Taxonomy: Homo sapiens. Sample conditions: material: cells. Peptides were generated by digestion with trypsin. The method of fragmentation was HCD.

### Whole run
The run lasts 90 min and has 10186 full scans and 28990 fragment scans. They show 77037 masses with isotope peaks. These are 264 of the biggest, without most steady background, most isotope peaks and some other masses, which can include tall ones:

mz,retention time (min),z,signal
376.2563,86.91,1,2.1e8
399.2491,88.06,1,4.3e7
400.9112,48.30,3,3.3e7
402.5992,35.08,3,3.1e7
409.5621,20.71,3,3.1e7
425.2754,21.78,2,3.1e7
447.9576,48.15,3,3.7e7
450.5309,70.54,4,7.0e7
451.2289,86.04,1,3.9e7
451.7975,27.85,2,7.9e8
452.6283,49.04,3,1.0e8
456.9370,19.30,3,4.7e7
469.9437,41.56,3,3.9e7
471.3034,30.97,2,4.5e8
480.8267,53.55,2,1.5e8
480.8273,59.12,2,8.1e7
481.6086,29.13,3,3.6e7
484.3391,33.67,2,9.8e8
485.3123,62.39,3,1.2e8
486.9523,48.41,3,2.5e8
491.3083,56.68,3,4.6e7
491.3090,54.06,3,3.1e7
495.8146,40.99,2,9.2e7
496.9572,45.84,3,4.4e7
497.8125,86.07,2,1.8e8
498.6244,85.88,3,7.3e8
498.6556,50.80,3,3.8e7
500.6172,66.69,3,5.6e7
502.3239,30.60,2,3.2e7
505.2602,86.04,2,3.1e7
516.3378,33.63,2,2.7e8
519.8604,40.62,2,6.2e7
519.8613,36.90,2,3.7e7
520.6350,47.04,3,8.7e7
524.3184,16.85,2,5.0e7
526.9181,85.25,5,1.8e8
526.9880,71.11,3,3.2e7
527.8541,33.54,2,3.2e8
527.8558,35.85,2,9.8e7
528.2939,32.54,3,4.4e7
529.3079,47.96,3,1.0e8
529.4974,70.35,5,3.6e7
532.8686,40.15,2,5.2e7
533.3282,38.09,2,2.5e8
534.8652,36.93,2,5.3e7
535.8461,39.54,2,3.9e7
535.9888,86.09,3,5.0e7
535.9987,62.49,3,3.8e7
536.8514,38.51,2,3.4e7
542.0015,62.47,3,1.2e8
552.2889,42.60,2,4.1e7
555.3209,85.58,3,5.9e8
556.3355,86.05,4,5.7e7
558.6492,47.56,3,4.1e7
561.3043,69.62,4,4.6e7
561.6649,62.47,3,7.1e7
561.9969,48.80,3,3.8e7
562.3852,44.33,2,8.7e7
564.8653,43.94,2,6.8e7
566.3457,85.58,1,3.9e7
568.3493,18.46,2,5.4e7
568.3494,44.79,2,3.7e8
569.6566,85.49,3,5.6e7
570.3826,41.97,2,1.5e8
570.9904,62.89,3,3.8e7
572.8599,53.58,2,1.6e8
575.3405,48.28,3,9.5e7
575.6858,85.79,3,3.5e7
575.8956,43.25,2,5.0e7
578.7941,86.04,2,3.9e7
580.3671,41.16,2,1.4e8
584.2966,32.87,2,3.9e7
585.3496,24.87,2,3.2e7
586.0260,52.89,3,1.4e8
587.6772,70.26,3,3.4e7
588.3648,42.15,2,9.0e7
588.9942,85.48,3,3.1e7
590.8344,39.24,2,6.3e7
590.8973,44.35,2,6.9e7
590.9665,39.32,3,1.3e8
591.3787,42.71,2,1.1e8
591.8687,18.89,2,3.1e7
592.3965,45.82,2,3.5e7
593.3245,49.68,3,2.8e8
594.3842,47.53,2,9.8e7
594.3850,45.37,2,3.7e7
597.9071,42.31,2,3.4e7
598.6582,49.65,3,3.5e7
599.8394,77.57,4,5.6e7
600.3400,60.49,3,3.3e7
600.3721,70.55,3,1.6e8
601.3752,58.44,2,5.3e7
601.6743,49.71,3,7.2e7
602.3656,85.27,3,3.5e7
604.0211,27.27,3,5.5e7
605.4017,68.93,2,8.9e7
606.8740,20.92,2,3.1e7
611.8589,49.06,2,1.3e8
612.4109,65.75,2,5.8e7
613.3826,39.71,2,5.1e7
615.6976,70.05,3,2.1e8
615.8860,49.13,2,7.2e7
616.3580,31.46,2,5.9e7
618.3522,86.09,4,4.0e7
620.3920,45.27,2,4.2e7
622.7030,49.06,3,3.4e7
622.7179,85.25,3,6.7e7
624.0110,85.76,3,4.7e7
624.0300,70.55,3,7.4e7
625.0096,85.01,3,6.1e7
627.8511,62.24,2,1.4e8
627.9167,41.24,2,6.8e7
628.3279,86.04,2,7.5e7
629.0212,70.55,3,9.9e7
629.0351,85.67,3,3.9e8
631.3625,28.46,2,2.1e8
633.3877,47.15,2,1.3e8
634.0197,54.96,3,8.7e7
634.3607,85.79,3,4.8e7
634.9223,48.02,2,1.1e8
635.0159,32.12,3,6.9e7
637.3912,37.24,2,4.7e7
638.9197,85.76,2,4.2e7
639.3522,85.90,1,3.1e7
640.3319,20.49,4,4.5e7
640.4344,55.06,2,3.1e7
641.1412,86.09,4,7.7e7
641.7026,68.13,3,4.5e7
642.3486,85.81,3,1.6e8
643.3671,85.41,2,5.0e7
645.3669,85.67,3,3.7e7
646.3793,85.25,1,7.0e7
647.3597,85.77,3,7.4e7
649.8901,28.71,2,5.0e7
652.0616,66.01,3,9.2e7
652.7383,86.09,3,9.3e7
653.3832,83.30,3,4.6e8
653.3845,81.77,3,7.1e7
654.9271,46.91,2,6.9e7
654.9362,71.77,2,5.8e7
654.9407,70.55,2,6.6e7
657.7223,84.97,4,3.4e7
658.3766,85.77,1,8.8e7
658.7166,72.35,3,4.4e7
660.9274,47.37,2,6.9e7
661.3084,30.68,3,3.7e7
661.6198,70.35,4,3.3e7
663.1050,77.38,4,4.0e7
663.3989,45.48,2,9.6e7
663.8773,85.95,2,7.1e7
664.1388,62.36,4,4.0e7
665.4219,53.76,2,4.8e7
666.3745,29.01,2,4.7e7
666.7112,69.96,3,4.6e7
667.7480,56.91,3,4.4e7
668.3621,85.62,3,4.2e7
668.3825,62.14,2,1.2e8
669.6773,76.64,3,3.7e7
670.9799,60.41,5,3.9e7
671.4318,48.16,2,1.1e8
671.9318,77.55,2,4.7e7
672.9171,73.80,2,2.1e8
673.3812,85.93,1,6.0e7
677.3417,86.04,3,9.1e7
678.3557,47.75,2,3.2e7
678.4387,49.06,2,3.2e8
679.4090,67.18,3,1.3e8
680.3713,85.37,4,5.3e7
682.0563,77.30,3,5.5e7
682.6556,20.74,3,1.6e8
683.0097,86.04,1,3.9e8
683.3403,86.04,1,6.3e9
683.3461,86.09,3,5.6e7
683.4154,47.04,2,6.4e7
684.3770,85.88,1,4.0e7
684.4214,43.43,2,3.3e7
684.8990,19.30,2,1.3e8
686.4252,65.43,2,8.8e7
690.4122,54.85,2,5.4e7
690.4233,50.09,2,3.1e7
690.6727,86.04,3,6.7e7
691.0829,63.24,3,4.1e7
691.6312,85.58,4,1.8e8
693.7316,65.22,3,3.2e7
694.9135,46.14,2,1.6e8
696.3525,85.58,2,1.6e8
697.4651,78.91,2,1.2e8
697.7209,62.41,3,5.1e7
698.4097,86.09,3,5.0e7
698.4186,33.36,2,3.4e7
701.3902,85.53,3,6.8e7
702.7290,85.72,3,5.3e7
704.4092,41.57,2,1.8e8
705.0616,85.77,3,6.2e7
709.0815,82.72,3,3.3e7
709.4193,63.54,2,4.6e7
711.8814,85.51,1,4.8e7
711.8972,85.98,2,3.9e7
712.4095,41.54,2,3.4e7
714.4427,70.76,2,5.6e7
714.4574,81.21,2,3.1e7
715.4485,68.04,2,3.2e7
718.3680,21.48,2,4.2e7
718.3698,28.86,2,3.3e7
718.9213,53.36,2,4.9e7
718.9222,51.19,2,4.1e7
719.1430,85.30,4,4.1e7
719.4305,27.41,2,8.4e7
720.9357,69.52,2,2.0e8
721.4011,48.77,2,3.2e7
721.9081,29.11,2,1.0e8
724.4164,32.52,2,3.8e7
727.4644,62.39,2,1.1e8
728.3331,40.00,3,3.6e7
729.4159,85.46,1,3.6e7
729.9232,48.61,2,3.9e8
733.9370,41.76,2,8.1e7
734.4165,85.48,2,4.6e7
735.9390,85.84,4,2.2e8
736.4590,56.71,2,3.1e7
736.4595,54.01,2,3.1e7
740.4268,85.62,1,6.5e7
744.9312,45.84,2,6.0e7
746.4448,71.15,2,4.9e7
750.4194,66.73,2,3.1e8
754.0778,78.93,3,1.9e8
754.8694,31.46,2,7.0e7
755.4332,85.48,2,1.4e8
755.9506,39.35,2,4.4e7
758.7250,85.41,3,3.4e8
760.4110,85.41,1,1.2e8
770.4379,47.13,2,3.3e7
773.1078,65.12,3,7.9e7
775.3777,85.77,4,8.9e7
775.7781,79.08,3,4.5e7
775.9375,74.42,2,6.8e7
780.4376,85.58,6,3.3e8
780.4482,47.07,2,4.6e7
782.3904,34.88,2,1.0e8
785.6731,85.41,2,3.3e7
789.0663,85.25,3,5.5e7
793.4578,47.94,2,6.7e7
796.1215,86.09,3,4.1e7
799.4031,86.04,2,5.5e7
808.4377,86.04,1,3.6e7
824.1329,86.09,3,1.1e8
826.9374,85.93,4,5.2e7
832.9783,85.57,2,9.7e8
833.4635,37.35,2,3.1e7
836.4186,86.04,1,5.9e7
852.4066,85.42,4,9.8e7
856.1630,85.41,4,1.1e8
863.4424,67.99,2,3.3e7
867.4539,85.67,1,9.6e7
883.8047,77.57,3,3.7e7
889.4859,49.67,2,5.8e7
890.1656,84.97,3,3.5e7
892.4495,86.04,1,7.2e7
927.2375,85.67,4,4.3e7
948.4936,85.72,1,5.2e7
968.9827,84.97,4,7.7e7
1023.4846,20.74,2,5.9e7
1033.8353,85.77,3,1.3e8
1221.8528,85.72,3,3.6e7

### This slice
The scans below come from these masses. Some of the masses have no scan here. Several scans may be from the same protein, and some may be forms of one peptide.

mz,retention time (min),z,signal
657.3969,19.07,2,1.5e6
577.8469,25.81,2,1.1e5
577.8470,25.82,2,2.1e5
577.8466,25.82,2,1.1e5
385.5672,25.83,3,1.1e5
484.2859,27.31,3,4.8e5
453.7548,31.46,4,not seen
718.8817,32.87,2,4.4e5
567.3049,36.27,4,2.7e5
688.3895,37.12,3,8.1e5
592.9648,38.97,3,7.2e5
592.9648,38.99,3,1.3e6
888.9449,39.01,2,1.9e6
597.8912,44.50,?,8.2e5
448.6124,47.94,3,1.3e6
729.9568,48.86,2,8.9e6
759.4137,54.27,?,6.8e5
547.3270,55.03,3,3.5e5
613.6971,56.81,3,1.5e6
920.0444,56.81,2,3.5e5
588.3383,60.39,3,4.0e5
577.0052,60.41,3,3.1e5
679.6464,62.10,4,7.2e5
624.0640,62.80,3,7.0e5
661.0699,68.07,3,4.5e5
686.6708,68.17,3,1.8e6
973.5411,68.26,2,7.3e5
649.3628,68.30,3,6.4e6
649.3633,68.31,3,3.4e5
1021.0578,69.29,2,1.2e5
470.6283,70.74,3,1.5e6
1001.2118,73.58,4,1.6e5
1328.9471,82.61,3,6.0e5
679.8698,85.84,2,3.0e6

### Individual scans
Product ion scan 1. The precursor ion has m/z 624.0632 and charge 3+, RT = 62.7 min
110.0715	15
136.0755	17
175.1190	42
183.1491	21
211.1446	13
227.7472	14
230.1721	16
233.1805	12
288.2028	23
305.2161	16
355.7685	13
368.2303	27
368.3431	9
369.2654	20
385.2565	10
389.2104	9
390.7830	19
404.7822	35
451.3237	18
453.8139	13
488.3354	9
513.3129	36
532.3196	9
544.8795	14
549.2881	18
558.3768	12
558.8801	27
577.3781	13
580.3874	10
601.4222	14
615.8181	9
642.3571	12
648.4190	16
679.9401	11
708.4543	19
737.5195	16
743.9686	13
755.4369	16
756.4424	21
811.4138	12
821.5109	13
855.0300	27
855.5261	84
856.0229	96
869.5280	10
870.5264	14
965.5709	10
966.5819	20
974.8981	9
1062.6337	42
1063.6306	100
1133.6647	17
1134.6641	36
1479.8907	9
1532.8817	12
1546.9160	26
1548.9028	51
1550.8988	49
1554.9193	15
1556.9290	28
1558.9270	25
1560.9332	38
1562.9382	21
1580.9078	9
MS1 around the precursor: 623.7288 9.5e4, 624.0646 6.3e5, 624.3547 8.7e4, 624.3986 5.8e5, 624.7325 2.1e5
Sequence: (+304.21)-K(+304.21)APPLLEGAPLR (prob. 0.99)
Fragment matches: y1 (175.1190), y10 (1062.6337), y5 (513.3129), b2++ (404.7822), y3-NH3 (368.2303), y2 (288.2028), b1++ (369.2654), y11 (1133.6647), whole tag (305.2161), y7 (755.4369), b1 (737.5195), y6 (642.3571), b5++ (558.3768), y9 (965.5709), y3 (385.2565)

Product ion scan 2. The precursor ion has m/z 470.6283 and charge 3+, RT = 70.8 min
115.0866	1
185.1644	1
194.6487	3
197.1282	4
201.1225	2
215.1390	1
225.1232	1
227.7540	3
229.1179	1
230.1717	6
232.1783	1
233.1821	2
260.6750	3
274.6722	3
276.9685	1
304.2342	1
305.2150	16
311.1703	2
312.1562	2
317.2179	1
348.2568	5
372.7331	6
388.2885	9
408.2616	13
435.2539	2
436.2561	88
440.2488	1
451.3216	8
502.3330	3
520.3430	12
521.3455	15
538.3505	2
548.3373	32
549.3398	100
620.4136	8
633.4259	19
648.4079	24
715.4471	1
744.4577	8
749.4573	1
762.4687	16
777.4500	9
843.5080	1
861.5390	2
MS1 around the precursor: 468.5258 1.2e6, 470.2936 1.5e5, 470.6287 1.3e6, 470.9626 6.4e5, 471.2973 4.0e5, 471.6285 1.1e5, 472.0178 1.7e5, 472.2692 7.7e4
Sequence: (+304.21)-MLVELS(-18.01)K(+304.21) (prob. 0.90)
Fragment matches: b2 (549.3398), b1 (436.2561), b3 (648.4079), y3 (633.4259), whole tag (305.2150), y4 (762.4687), a2 (521.3455), a1 (408.2616), y2 (520.3430), b4 (777.4500), y1 (451.3216), y4-H2O (744.4577), a3 (620.4136), y4-H2O++ (372.7331), y2-H2O (502.3330), y2++ (260.6750), y5 (861.5390), internal-ELS(-18.01) (312.1562), internal-VE-CO (201.1225), internal-VE (229.1179), y3++ (317.2179), a4 (749.4573)

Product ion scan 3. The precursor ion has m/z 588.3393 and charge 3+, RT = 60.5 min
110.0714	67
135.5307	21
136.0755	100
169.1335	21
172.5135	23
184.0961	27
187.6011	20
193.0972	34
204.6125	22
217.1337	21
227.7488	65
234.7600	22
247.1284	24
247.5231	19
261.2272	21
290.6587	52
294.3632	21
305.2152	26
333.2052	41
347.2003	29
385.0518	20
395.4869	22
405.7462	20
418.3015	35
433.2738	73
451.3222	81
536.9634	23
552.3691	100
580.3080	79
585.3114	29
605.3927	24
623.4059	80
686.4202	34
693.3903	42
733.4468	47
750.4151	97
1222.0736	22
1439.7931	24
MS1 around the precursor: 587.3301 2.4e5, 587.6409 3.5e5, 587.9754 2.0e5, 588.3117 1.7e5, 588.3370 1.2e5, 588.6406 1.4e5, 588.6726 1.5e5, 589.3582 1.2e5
Sequence: (+304.21)-QM(+15.99)IGYNLATK(+304.21) (prob. 0.99)
Fragment matches: imm Y (136.0755), y2 (552.3691), b4 (750.4151), y1 (451.3222), y3 (623.4059), b2 (580.3080), b1 (433.2738), b3 (693.3903), b4-CH4SO (686.4202), whole tag (305.2152), y3-H2O (605.3927)

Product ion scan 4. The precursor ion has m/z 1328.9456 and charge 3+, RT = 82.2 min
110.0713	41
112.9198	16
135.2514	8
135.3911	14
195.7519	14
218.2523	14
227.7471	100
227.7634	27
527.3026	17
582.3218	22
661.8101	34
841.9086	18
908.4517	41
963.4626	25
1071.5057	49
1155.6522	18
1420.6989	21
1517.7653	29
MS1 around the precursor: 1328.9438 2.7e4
Sequence: (+304.21)-GGYYYYHNLETQEGGWDEPPNFVQNSMQLSR at M+1 (prob. 0.55); other (prob. 0.45)
Fragment matches: b6 (1071.5057), b5 (908.4517), imm H (110.0713), b8++ (661.8101), y13 (1517.7653), y8 (963.4626), b3 (582.3218), y12 (1420.6989)

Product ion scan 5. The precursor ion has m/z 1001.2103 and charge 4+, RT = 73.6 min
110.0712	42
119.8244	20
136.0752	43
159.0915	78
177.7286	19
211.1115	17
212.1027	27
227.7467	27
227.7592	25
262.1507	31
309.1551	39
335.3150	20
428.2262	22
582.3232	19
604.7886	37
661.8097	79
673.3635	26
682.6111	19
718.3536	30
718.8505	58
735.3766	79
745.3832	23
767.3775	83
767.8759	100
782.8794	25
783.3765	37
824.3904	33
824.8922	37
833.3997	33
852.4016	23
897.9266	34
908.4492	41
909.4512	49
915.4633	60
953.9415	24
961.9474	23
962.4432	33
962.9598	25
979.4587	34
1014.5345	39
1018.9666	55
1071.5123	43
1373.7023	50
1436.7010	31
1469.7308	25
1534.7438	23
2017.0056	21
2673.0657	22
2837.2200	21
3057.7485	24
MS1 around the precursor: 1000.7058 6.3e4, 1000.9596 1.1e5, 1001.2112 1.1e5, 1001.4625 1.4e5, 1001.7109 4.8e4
Sequence: (+304.21)-GGYYYYHNLETQEGGWDEPPNFVQNSM(+15.99)QLSR at M+2 (prob. 0.98)
Fragment matches: y13++ M+1 (767.8759), y13++ (767.3775), b8++ (661.8097), y13-CH4SO++ (735.3766), imm W (159.0915), y8-CH4SO (915.4633), y12++ (718.8505), b15++ (1018.9666), b5 M+1 (909.4512), imm Y (136.0752), b6 (1071.5123), imm H (110.0712), b5 (908.4492), internal-PPN (309.1551), y9-CH4SO (1014.5345), b7++ (604.7886), b11-NH3++ (824.8922), b10++ M+1 (783.3765), y8 (979.4587), b11-H2O++ (824.3904), y8-NH3 (962.4432), b11++ (833.3997), y12 (1436.7010), y2 (262.1507), b9++ (718.3536), internal-PN (212.1027), y6-CH4SO (673.3635), b10++ (782.8794), b13++ (961.9474), b4 (745.3832), b3 (582.3232)

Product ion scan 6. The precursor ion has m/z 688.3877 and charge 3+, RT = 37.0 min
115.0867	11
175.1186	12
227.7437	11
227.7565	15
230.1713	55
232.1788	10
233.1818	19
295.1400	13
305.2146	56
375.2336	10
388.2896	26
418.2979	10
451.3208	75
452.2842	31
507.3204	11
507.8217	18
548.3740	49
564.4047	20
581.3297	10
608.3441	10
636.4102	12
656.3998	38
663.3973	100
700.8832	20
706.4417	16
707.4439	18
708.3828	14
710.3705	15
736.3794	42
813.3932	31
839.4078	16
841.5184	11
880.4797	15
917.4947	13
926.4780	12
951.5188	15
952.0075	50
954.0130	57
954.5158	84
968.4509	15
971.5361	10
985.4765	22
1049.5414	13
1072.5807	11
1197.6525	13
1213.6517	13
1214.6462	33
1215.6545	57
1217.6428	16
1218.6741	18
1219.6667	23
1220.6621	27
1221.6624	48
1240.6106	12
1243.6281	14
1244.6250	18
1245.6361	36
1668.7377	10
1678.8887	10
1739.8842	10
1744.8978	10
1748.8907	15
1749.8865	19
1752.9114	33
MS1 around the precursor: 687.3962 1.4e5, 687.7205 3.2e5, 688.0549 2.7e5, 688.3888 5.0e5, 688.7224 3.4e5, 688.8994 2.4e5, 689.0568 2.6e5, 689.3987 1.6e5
Sequence: (+304.21)-FEEEEK(+304.21)PDK(+304.21) (prob. 0.99)
Fragment matches: y3 (663.3973), y1 (451.3208), whole tag (305.2146), b1 (452.2842), b6++ (700.8832), b4 (839.4078), b3 (710.3705), b5 (968.4509), b2 (581.3297)

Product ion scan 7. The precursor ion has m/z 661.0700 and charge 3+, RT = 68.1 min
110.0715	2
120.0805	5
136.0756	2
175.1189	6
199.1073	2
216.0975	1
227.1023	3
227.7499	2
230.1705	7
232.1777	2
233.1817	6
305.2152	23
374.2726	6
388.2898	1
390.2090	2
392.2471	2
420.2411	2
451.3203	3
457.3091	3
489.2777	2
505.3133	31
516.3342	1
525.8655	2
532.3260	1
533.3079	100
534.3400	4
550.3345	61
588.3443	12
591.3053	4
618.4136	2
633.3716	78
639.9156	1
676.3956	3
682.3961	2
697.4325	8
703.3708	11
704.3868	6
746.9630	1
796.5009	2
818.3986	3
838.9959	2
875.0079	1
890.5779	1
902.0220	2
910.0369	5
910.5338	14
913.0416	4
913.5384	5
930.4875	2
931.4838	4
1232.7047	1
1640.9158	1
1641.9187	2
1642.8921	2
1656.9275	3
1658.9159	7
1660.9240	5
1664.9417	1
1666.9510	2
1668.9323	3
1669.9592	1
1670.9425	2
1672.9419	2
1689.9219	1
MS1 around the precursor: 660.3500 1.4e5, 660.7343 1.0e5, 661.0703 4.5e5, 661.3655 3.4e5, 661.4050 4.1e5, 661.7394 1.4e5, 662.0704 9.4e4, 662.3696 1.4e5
Sequence: (+304.21)-SILK(+304.21)IDDVVNTR (prob. 0.90)
Fragment matches: whole tag (305.2152), y5 (588.3443), y6 (703.3708), b7++ (697.4325), y1 (175.1189), y8 (931.4838), y7 (818.3986), b4++ (525.8655), b3 (618.4136), b1 (392.2471), y3 (390.2090), y9++ (682.3961), y4 (489.2777), b9++ (796.5009), b6++ (639.9156), b8++ (746.9630)

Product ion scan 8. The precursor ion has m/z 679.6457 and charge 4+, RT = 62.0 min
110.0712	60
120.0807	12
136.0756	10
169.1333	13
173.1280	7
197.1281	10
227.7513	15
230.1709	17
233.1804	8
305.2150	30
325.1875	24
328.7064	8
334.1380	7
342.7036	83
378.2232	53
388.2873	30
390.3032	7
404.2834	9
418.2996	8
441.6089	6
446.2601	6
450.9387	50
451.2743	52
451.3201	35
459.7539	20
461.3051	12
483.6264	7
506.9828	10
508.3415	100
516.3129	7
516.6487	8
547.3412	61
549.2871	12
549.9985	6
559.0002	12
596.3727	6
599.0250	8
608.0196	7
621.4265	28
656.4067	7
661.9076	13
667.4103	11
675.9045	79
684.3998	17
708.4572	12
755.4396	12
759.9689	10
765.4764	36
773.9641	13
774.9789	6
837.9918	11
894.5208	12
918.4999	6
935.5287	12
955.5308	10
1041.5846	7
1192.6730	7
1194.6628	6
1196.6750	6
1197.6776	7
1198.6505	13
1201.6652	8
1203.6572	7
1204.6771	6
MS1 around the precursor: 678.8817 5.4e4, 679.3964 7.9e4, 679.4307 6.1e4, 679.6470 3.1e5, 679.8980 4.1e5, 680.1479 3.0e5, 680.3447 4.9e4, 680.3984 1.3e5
Sequence: (+304.21)-LEHAYK(+304.21)PVQFEGSLGK(+304.21) (prob. 0.99)
Fragment matches: y2 (508.3415), b3++ (342.7036), b6++ (675.9045), b2 (547.3412), imm H (110.0712), b4++ (378.2232), b6+++ M+1 (451.2743), b6+++ (450.9387), y5 (765.4764), y1 (451.3201), whole tag (305.2150), y3 (621.4265), internal-PVQ (325.1875), b5++ (459.7539), b3 (684.3998), b8++ (773.9641), internal-PV-CO (169.1333), y4 (708.4572), y6 (894.5208), imm F (120.0807), b4 (755.4396), b9+++ (559.0002), b9++ (837.9918), internal-AYK(+304.21) (667.4103), internal-PV (197.1281), imm Y (136.0756), b8+++ M+1 (516.6487), b1 (418.2996), b10+++ (608.0196), y7 (1041.5846), a1 (390.3032), b8+++ (516.3129), a3 (656.4067), internal-FEG (334.1380), b5 (918.4999), internal-YK(+304.21) (596.3727)

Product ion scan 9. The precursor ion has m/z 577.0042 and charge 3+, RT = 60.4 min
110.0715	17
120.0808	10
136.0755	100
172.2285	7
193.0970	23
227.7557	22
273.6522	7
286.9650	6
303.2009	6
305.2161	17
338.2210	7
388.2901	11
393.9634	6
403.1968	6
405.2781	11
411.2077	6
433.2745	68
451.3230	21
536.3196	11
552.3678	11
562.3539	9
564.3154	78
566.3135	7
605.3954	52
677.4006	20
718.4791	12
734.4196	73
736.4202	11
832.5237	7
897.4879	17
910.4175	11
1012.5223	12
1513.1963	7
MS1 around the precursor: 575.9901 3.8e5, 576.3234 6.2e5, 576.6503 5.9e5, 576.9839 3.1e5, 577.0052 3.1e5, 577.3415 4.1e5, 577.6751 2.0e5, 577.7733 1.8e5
Sequence: (+304.21)-QMIGYNLAT(-18.01)K(+304.21) (prob. 0.55); other (prob. 0.45)
Fragment matches: imm Y (136.0755), b2 (564.3154), b4 (734.4196), b1 (433.2745), y3 (605.3954), y1 (451.3230), b3 (677.4006), b5 (897.4879), whole tag (305.2161), y4 (718.4791), a2 (536.3196), a1 (405.2781), y5 (832.5237), y3++ (303.2009)

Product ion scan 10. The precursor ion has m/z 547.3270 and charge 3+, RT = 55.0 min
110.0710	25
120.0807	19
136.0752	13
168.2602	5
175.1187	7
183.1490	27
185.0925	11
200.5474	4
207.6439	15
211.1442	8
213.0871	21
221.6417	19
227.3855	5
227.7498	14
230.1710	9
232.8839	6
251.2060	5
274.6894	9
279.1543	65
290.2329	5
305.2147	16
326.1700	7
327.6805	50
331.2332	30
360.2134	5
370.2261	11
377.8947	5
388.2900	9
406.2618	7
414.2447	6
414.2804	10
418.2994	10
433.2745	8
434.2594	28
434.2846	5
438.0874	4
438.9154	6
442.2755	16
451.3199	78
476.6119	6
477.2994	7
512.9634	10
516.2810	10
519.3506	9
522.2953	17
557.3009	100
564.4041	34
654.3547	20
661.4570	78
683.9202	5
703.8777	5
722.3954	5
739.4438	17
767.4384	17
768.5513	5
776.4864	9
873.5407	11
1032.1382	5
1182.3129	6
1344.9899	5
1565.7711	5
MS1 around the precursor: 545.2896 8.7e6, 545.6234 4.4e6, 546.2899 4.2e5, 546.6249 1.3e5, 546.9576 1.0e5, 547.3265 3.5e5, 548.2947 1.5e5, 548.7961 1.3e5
Sequence: (+304.21)-HDPLPDPLK(+304.21) (prob. 0.99)
Fragment matches: b2 (557.3009), y1 (451.3199), y3 (661.4570), b2++ (279.1543), b3++ (327.6805), y2 (564.4041), y3++ (331.2332), internal-PL-CO (183.1490), imm H (110.0710), internal-DP (213.0871), b3 (654.3547), b1++ (221.6417), a4 (739.4438), b4 (767.4384), b1 (442.2755), whole tag (305.2147), y5 (873.5407), internal-DP-CO (185.0925), a1 (414.2804), y4 (776.4864), internal-PL (211.1442), internal-DPL (326.1700)

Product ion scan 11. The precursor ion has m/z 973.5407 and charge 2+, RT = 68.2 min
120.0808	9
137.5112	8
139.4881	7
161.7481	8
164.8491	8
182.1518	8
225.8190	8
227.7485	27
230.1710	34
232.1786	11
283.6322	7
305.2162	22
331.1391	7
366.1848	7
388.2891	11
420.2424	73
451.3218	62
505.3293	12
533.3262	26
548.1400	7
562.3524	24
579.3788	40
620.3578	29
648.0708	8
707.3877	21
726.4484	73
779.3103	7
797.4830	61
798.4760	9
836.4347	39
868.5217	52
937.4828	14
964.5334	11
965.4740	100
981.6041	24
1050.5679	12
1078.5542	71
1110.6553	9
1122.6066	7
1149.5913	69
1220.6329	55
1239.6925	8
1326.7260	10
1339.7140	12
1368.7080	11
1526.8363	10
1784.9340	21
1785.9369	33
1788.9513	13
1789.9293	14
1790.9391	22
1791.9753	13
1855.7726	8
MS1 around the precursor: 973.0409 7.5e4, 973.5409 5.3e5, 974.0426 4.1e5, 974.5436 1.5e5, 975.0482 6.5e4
Sequence: (+304.21)-DLSSEELAAFQK(+304.21) (prob. 0.99)
Fragment matches: b6 (965.4740), b1 (420.2424), y3 (726.4484), b7 (1078.5542), b8 (1149.5913), y1 (451.3218), y4 (797.4830), b9 (1220.6329), y5 (868.5217), y2 (579.3788), b5 (836.4347), b3 (620.3578), b2 (533.3262), y2-NH3 (562.3524), y6 (981.6041), whole tag (305.2162), b4 (707.3877), a6 (937.4828), a7 (1050.5679), a2 (505.3293), prec-H2O++ (964.5334), y11 (1526.8363), y9 (1326.7260), imm F (120.0808), y7 (1110.6553), y8 (1239.6925)

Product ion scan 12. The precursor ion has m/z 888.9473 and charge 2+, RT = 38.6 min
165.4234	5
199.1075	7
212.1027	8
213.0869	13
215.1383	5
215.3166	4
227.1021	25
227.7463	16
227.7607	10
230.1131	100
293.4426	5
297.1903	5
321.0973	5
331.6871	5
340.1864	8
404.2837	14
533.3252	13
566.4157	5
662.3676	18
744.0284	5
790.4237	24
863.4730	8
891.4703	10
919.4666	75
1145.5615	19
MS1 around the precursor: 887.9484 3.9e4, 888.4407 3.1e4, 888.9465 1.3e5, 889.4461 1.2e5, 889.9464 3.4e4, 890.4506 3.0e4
Sequence: (+304.21)-VEEQEPELTSTPN (prob. 0.99)
Fragment matches: y2 (230.1131), b5 (919.4666), internal-EP (227.1021), b4 (790.4237), b7 (1145.5615), b3 (662.3676), b1 (404.2837), y2-NH3 (213.0869), b2 (533.3252), a5 (891.4703), internal-PEL (340.1864), y2-H2O (212.1027), internal-TP (199.1075), internal-LT (215.1383)

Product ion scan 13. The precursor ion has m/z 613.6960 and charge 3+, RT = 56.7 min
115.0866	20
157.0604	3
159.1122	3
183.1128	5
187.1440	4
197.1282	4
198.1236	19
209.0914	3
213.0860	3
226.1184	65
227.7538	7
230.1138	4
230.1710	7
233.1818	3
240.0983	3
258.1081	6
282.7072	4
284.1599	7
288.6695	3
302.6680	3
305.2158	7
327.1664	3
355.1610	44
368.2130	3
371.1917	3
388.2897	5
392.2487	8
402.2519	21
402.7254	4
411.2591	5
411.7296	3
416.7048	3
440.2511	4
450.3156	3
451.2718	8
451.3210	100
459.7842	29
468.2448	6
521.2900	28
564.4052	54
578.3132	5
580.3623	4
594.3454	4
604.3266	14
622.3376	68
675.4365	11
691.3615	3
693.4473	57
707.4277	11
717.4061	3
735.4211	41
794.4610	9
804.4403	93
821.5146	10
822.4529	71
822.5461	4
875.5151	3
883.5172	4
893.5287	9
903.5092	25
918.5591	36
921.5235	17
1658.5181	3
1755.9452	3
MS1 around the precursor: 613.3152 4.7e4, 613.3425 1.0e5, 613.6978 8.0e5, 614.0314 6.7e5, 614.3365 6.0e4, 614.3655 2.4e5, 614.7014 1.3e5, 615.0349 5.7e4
Sequence: (+304.21)-SETISVPQEIK(+304.21) (prob. 0.99)
Fragment matches: y1 (451.3210), b5-H2O (804.4403), b5 (822.4529), b3 (622.3376), internal-PQ (226.1184), y3 (693.4473), y2 (564.4052), internal-PQE (355.1610), b4 (735.4211), y5 (918.5591), y5++ (459.7842), b2 (521.2900), b6-H2O (903.5092), y4-H2O++ (402.2519), internal-PQ-CO (198.1236), b6 (921.5235), b3-H2O (604.3266), a4 (707.4277), y3-H2O (675.4365), y4 (821.5146), a6 (893.5287), a5 (794.4610), b1 (392.2487), y5-NH3++ (451.2718), whole tag (305.2158), internal-SVP (284.1599), internal-QE (258.1081), internal-PQEI (468.2448), y4++ (411.2591), internal-VP (197.1282), internal-QE-CO (230.1138), y2++ (282.7072), a3 (594.3454), internal-QEI (371.1917), internal-QE-H2O (240.0983), b4-H2O (717.4061)

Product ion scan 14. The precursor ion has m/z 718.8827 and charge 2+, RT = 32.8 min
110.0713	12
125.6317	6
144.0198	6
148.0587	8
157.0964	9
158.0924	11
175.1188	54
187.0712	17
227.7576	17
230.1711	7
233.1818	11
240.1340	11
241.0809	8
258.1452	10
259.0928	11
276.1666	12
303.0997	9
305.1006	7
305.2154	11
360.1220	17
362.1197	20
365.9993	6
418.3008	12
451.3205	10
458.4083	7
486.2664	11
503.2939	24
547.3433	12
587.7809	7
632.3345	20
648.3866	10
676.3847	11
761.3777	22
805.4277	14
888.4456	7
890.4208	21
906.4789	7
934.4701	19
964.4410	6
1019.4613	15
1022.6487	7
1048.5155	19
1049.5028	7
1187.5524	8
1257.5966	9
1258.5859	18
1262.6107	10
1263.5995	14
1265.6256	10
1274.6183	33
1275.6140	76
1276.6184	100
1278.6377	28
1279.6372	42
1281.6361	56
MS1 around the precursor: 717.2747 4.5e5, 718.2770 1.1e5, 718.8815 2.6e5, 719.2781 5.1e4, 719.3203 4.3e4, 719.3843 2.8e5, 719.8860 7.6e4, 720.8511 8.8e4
Sequence: (+304.21)-LEEEENLTR (prob. 0.99)
Fragment matches: y1 (175.1188), y4 (503.2939), y6 (761.3777), y7 (890.4208), y5 (632.3345), b6 (1048.5155), b5 (934.4701), y8 (1019.4613), b4 (805.4277), y2 (276.1666), b2 (547.3433), b1 (418.3008), b3 (676.3847), y4-NH3 (486.2664), y1-NH3 (158.0924), whole tag (305.2154), a3 (648.3866), a5 (906.4789)

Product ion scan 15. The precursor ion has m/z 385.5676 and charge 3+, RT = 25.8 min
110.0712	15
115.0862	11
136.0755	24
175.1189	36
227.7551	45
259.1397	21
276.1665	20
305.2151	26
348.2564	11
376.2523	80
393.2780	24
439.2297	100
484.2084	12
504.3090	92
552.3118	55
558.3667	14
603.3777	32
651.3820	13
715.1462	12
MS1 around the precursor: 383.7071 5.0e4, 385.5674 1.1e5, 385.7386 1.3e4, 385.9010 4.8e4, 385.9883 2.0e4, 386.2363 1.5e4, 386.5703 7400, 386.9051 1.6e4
Sequence: (+304.21)-AQVIYTR (prob. 0.99)
Fragment matches: y3 (439.2297), b2 (504.3090), b1 (376.2523), y4 (552.3118), y1 (175.1189), b3 (603.3777), whole tag (305.2151), imm Y (136.0755), y2-NH3 (259.1397), y2 (276.1665), y5 (651.3820), a1 (348.2564)

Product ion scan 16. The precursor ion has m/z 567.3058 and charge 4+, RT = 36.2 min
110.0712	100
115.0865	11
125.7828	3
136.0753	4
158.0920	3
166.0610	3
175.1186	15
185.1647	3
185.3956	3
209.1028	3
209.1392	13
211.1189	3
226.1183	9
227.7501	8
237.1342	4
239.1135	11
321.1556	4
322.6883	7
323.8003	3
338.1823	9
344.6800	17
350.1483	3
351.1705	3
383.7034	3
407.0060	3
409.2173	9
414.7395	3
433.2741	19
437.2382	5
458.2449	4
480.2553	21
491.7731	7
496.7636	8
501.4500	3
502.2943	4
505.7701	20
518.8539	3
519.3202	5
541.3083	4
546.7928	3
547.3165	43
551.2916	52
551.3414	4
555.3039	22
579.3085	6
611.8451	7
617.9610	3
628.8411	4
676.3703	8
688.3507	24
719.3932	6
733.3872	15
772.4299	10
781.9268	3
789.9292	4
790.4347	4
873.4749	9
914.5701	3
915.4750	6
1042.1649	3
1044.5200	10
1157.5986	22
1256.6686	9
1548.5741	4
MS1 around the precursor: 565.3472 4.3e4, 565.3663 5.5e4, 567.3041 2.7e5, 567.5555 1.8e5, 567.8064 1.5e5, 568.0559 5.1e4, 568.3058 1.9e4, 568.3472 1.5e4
Sequence: (+304.21)-QNPQTHVIENLHAAAYR (prob. 0.99)
Fragment matches: imm H (110.0712), y5 (551.2916), b2 (547.3165), y6 (688.3507), y10 (1157.5986), b7++ (555.3039), y4 (480.2553), b6++ (505.7701), b1 (433.2741), y6++ (344.6800), y1 (175.1186), b10++ (733.3872), internal-HV-CO (209.1392), internal-TH (239.1135), b4 (772.4299), y9 (1044.5200), b5 (873.4749), y2 (338.1823), internal-PQ (226.1183), y3 (409.2173), y11 (1256.6686), b6-H2O++ (496.7636), b9++ (676.3703), b8++ (611.8451), y8 (915.4750), y10++ (579.3085), a2 (519.3202), b11++ M+1 (790.4347), imm Y (136.0753), y2-NH3 (321.1556), internal-HV (237.1342), b11++ (789.9292), y8++ (458.2449), y11++ (628.8411), internal-TH-CO (211.1189), b7-NH3++ (546.7928), internal-HA (209.1028), y1-NH3 (158.0920)

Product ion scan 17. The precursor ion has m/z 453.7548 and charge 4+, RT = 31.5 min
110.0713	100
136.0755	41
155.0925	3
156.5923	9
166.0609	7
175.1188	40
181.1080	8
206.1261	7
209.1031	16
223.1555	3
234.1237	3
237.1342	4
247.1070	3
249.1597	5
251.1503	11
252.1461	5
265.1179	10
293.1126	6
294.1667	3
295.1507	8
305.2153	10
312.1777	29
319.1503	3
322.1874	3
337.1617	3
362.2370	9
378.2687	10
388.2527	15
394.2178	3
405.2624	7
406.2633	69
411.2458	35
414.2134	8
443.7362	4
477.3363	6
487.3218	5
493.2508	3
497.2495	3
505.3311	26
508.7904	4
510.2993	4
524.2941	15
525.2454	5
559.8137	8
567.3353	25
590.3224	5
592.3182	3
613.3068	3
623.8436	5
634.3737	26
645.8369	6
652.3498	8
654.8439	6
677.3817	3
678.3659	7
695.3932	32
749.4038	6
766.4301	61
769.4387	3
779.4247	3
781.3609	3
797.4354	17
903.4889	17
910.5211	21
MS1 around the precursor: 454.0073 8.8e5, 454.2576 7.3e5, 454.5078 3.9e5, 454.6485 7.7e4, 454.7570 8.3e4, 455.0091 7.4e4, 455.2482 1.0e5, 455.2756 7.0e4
Sequence: no peptide assigned
Several fragments fit a peptide of similar m/z: (+304.21)-TVEYLHAQGVVHR, charge 4, m/z 454.01; its peaks: y1 (175.1188), y2 (312.1777), y3 (411.2458), b2 (505.3311), y5 (567.3353), b3 (634.3737), y6 (695.3932), y7 (766.4301), b4 (797.4354), y8 (903.4889), b5 (910.5211)

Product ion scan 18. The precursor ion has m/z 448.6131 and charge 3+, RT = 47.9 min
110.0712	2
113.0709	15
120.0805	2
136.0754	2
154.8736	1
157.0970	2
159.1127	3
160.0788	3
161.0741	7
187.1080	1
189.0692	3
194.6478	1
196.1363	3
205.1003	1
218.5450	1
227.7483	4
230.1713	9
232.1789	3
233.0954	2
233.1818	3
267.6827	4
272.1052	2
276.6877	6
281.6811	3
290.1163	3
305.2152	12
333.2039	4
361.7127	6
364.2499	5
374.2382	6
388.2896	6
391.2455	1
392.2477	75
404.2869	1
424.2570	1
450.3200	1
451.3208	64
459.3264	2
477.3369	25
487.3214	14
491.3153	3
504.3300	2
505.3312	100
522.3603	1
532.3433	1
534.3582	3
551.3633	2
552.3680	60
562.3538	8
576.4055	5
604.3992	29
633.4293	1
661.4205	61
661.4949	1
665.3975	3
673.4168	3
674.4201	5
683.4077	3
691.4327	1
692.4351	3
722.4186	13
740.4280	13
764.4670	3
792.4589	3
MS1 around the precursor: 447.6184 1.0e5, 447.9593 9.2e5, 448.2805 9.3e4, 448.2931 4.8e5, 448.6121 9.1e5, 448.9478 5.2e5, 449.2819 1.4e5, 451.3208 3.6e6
Sequence: (+304.21)-SIVGMTK(+304.21) (prob. 0.99)
Fragment matches: b2 (505.3312), b1 (392.2477), y1 (451.3208), b4 (661.4205), y2 (552.3680), b3 (604.3992), a2 (477.3369), b2-H2O (487.3214), y4 (740.4280), y4-H2O (722.4186), whole tag (305.2152), internal-GM-CO (161.0741), y2++ (276.6877), y4-H2O++ (361.7127), a3 (576.4055), a1 (364.2499), y2-H2O++ (267.6827), y3-H2O++ (333.2039), b5 (792.4589), y2-H2O (534.3582), y3-H2O (665.3975), internal-GM (189.0692), a5 (764.4670), y3 (683.4077), internal-GMT (290.1163), internal-GMT-H2O (272.1052), internal-VG (157.0970), internal-MT (233.0954), a4 (633.4293), internal-MT-CO (205.1003)

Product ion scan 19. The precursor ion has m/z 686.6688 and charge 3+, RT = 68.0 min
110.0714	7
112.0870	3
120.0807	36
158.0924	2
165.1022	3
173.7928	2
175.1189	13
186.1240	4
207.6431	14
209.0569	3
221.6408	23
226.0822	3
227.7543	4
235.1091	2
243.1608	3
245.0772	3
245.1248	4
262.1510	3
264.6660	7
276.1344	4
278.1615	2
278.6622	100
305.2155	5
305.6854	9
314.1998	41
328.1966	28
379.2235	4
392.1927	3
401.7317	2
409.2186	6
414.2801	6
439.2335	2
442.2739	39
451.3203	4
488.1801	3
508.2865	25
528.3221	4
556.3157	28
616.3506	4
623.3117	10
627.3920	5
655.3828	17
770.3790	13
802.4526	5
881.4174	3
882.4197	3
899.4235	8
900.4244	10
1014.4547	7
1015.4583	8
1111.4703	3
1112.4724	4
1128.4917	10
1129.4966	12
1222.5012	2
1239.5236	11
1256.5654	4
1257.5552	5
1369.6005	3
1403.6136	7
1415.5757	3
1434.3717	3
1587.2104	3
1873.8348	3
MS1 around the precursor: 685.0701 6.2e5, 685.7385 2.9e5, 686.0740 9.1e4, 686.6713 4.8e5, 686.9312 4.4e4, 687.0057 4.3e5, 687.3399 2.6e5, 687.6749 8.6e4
Sequence: (+304.21)-HNVFQNDEFDVFSR (prob. 0.99)
Fragment matches: b2++ (278.6622), b1 (442.2739), imm F (120.0807), b3++ (328.1966), b2 (556.3157), y4 (508.2865), b1++ (221.6408), b3 (655.3828), y1 (175.1189), y6 (770.3790), y9 M+1 (1129.4966), y10-NH3 (1239.5236), y5 (623.3117), y9 (1128.4917), y8 M+1 (1015.4583), y7 (899.4235), y8 (1014.4547), imm H (110.0714), y11 (1403.6136), a1 (414.2801), y3 (409.2186), a3 (627.3920), b4 (802.4526), whole tag (305.2155), internal-FQ (276.1344), y9-NH3 M+1 (1112.4724), y2-NH3 (245.1248), a2 (528.3221), y10 (1256.5654), internal-DE (245.0772), y2 (262.1510), y9-NH3 (1111.4703), y3-NH3 (392.1927), y7-H2O M+1 (882.4197), y7-H2O (881.4174), imm R-NH3 (112.0870), internal-FS (235.1091), y1-NH3 (158.0924), b4++ (401.7317)

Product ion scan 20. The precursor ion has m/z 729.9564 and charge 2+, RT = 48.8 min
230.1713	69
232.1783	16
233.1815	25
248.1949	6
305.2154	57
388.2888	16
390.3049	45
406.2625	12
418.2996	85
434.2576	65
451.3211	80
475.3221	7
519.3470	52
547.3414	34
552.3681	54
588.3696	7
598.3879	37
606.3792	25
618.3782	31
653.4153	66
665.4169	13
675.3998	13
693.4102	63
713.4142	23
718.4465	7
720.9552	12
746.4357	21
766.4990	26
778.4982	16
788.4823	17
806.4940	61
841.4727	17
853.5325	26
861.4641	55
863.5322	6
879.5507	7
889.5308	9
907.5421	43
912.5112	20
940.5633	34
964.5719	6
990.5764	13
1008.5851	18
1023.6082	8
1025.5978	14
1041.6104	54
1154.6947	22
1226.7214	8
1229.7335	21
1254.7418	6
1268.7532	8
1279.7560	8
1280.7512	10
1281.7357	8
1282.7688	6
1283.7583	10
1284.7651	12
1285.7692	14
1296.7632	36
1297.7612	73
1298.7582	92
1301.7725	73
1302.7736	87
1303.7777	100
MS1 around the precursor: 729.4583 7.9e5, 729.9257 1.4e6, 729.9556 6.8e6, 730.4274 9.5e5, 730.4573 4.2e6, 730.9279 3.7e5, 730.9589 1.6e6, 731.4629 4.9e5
Sequence: (+304.21)-LTSSLTTK(+304.21) (prob. 0.90); (+304.21)-LTSSITTK(+304.21) (prob. 0.05)
These differ only by I and L, which have the same mass.
Fragment matches, taking the likeliest candidate: b1 (418.2996), y1 (451.3211), y3 (653.4153), b4 (693.4102), b5 (806.4940), whole tag (305.2154), y7 (1041.6104), y2 (552.3681), b2 (519.3470), a1 (390.3049), b6 (907.5421), y6 (940.5633), y4 (766.4990), y5 (853.5325), b3 (606.3792), b7 (1008.5851), b5-H2O (788.4823), a5 (778.4982), b7-H2O (990.5764), b4-H2O (675.3998), a4 (665.4169), prec-H2O++ (720.9552), b6-H2O (889.5308), y7-H2O (1023.6082), b3-H2O (588.3696), a6 (879.5507)
Apparently also in the isolation window: (+304.21)-EIAQDFK(+304.21), charge 2, m/z 729.93; its peaks: b2 (547.3414), y2 (598.3879), b3 (618.3782), y3 (713.4142), b4 (746.4357), y4 (841.4727), b5 (861.4641), y5 (912.5112), y6 (1025.5978)

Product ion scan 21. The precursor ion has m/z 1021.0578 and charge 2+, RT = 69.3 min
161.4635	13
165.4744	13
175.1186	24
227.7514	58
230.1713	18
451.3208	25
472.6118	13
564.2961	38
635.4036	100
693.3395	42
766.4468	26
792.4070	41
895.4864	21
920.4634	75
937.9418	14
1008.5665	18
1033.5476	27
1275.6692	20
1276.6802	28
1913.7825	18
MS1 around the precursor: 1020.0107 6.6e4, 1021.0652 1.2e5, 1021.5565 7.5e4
Sequence: (+304.21)-GSDEVQILEMPSK(+304.21) (prob. 0.99)
Fragment matches: y3 (635.4036), b6 (920.4634), b4 (693.3395), b5 (792.4070), b3 (564.2961), b9 M+1 (1276.6802), b7 (1033.5476), y4 (766.4468), y1 (451.3208), y5 (895.4864), b9 (1275.6692), y6 (1008.5665)

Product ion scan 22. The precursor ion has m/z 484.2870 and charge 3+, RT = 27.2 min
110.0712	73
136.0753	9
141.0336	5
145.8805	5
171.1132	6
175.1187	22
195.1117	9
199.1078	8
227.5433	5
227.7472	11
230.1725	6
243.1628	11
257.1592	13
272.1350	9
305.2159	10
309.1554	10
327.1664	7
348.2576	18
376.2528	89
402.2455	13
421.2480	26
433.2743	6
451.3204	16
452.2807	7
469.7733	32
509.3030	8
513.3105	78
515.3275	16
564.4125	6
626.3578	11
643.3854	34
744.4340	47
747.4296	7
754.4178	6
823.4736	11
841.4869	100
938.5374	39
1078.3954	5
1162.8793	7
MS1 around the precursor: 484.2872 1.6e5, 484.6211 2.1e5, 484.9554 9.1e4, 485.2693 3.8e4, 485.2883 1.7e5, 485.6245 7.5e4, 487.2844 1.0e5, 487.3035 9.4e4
Sequence: (+304.21)-AHPPTQILNR (prob. 0.99)
Fragment matches: y7 (841.4869), b1 (376.2528), b2 (513.3105), imm H (110.0712), y6 (744.4340), y8 (938.5374), y5 (643.3854), y8++ (469.7733), y7++ (421.2480), y1 (175.1187), a1 (348.2576), y4 (515.3275), b2++ (257.1592), y3 (402.2455), y5-NH3 (626.3578), y7-H2O (823.4736), whole tag (305.2159), internal-PTQ-H2O (309.1554), y2-NH3 (272.1350), internal-PP (195.1117), internal-PT (199.1078), internal-PTQ (327.1664), internal-PT-CO (171.1132)

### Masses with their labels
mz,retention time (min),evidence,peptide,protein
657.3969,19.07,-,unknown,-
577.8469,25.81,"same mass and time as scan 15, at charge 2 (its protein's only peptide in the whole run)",(+304.21)-AQVIYTR,RPS25 (rests on one peptide)
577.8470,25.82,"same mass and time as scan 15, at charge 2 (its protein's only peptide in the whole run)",(+304.21)-AQVIYTR,RPS25 (rests on one peptide)
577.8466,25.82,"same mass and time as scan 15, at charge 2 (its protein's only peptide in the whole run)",(+304.21)-AQVIYTR,RPS25 (rests on one peptide)
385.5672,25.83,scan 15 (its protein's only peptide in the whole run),(+304.21)-AQVIYTR,RPS25 (rests on one peptide)
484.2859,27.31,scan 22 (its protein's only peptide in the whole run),(+304.21)-AHPPTQILNR,OTUD4 (rests on one peptide)
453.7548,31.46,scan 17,unknown,-
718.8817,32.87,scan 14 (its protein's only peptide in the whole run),(+304.21)-LEEEENLTR,LUZP1 (rests on one peptide)
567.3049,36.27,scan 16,(+304.21)-QNPQTHVIENLHAAAYR,UQCRC2
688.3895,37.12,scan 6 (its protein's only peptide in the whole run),(+304.21)-FEEEEK(+304.21)PDK(+304.21),PRRC2B (rests on one peptide)
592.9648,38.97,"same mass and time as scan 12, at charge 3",(+304.21)-VEEQEPELTSTPN,C1QBP
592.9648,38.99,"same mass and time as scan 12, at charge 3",(+304.21)-VEEQEPELTSTPN,C1QBP
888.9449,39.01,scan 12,(+304.21)-VEEQEPELTSTPN,C1QBP
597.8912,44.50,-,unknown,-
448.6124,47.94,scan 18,(+304.21)-SIVGMTK(+304.21),SNX2
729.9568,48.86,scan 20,(+304.21)-LTSSLTTK(+304.21),UQCRC2 (or a close relative)
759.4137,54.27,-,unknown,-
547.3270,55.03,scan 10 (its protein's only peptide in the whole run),(+304.21)-HDPLPDPLK(+304.21),MAP1S (rests on one peptide)
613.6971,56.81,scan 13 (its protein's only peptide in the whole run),(+304.21)-SETISVPQEIK(+304.21),MOCS2 (rests on one peptide)
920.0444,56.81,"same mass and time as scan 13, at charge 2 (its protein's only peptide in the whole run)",(+304.21)-SETISVPQEIK(+304.21),MOCS2 (rests on one peptide)
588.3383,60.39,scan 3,(+304.21)-QM(+15.99)IGYNLATK(+304.21),SUCLG2
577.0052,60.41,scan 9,(+304.21)-QMIGYNLAT(-18.01)K(+304.21) (uncertain),"SUCLG2, if the peptide is right"
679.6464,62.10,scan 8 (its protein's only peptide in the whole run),(+304.21)-LEHAYK(+304.21)PVQFEGSLGK(+304.21),PATL1 (rests on one peptide)
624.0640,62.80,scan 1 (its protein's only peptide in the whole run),(+304.21)-K(+304.21)APPLLEGAPLR,TAF6 (rests on one peptide)
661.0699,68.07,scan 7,(+304.21)-SILK(+304.21)IDDVVNTR,CCT4
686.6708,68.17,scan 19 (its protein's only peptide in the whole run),(+304.21)-HNVFQNDEFDVFSR,ASCC2 (rests on one peptide)
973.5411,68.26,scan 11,(+304.21)-DLSSEELAAFQK(+304.21),MRPL11
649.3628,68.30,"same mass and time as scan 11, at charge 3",(+304.21)-DLSSEELAAFQK(+304.21),MRPL11
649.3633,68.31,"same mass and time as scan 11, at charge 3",(+304.21)-DLSSEELAAFQK(+304.21),MRPL11
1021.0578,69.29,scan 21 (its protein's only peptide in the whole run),(+304.21)-GSDEVQILEMPSK(+304.21),GNB1L (rests on one peptide)
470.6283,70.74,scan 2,(+304.21)-MLVELS(-18.01)K(+304.21),CCT4
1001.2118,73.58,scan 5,(+304.21)-GGYYYYHNLETQEGGWDEPPNFVQNSM(+15.99)QLSR at M+2,IQGAP1
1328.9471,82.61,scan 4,(+304.21)-GGYYYYHNLETQEGGWDEPPNFVQNSMQLSR at M+1 (uncertain),"IQGAP1, if the peptide is right"
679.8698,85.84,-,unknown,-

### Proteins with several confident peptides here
- Scans 2 and 7: 2 peptides of T-complex protein 1 subunit delta (CCT4, P50991). These scans cover residues 90-96 and 528-539 of its 539 residues.
- Scans 16 and 20: 2 peptides of Cytochrome b-c1 complex subunit 2, mitochondrial (UQCRC2, P22695). These scans cover residues 85-92 and 167-183 of its 453 residues. 1 of the peptides could also come from a close relative.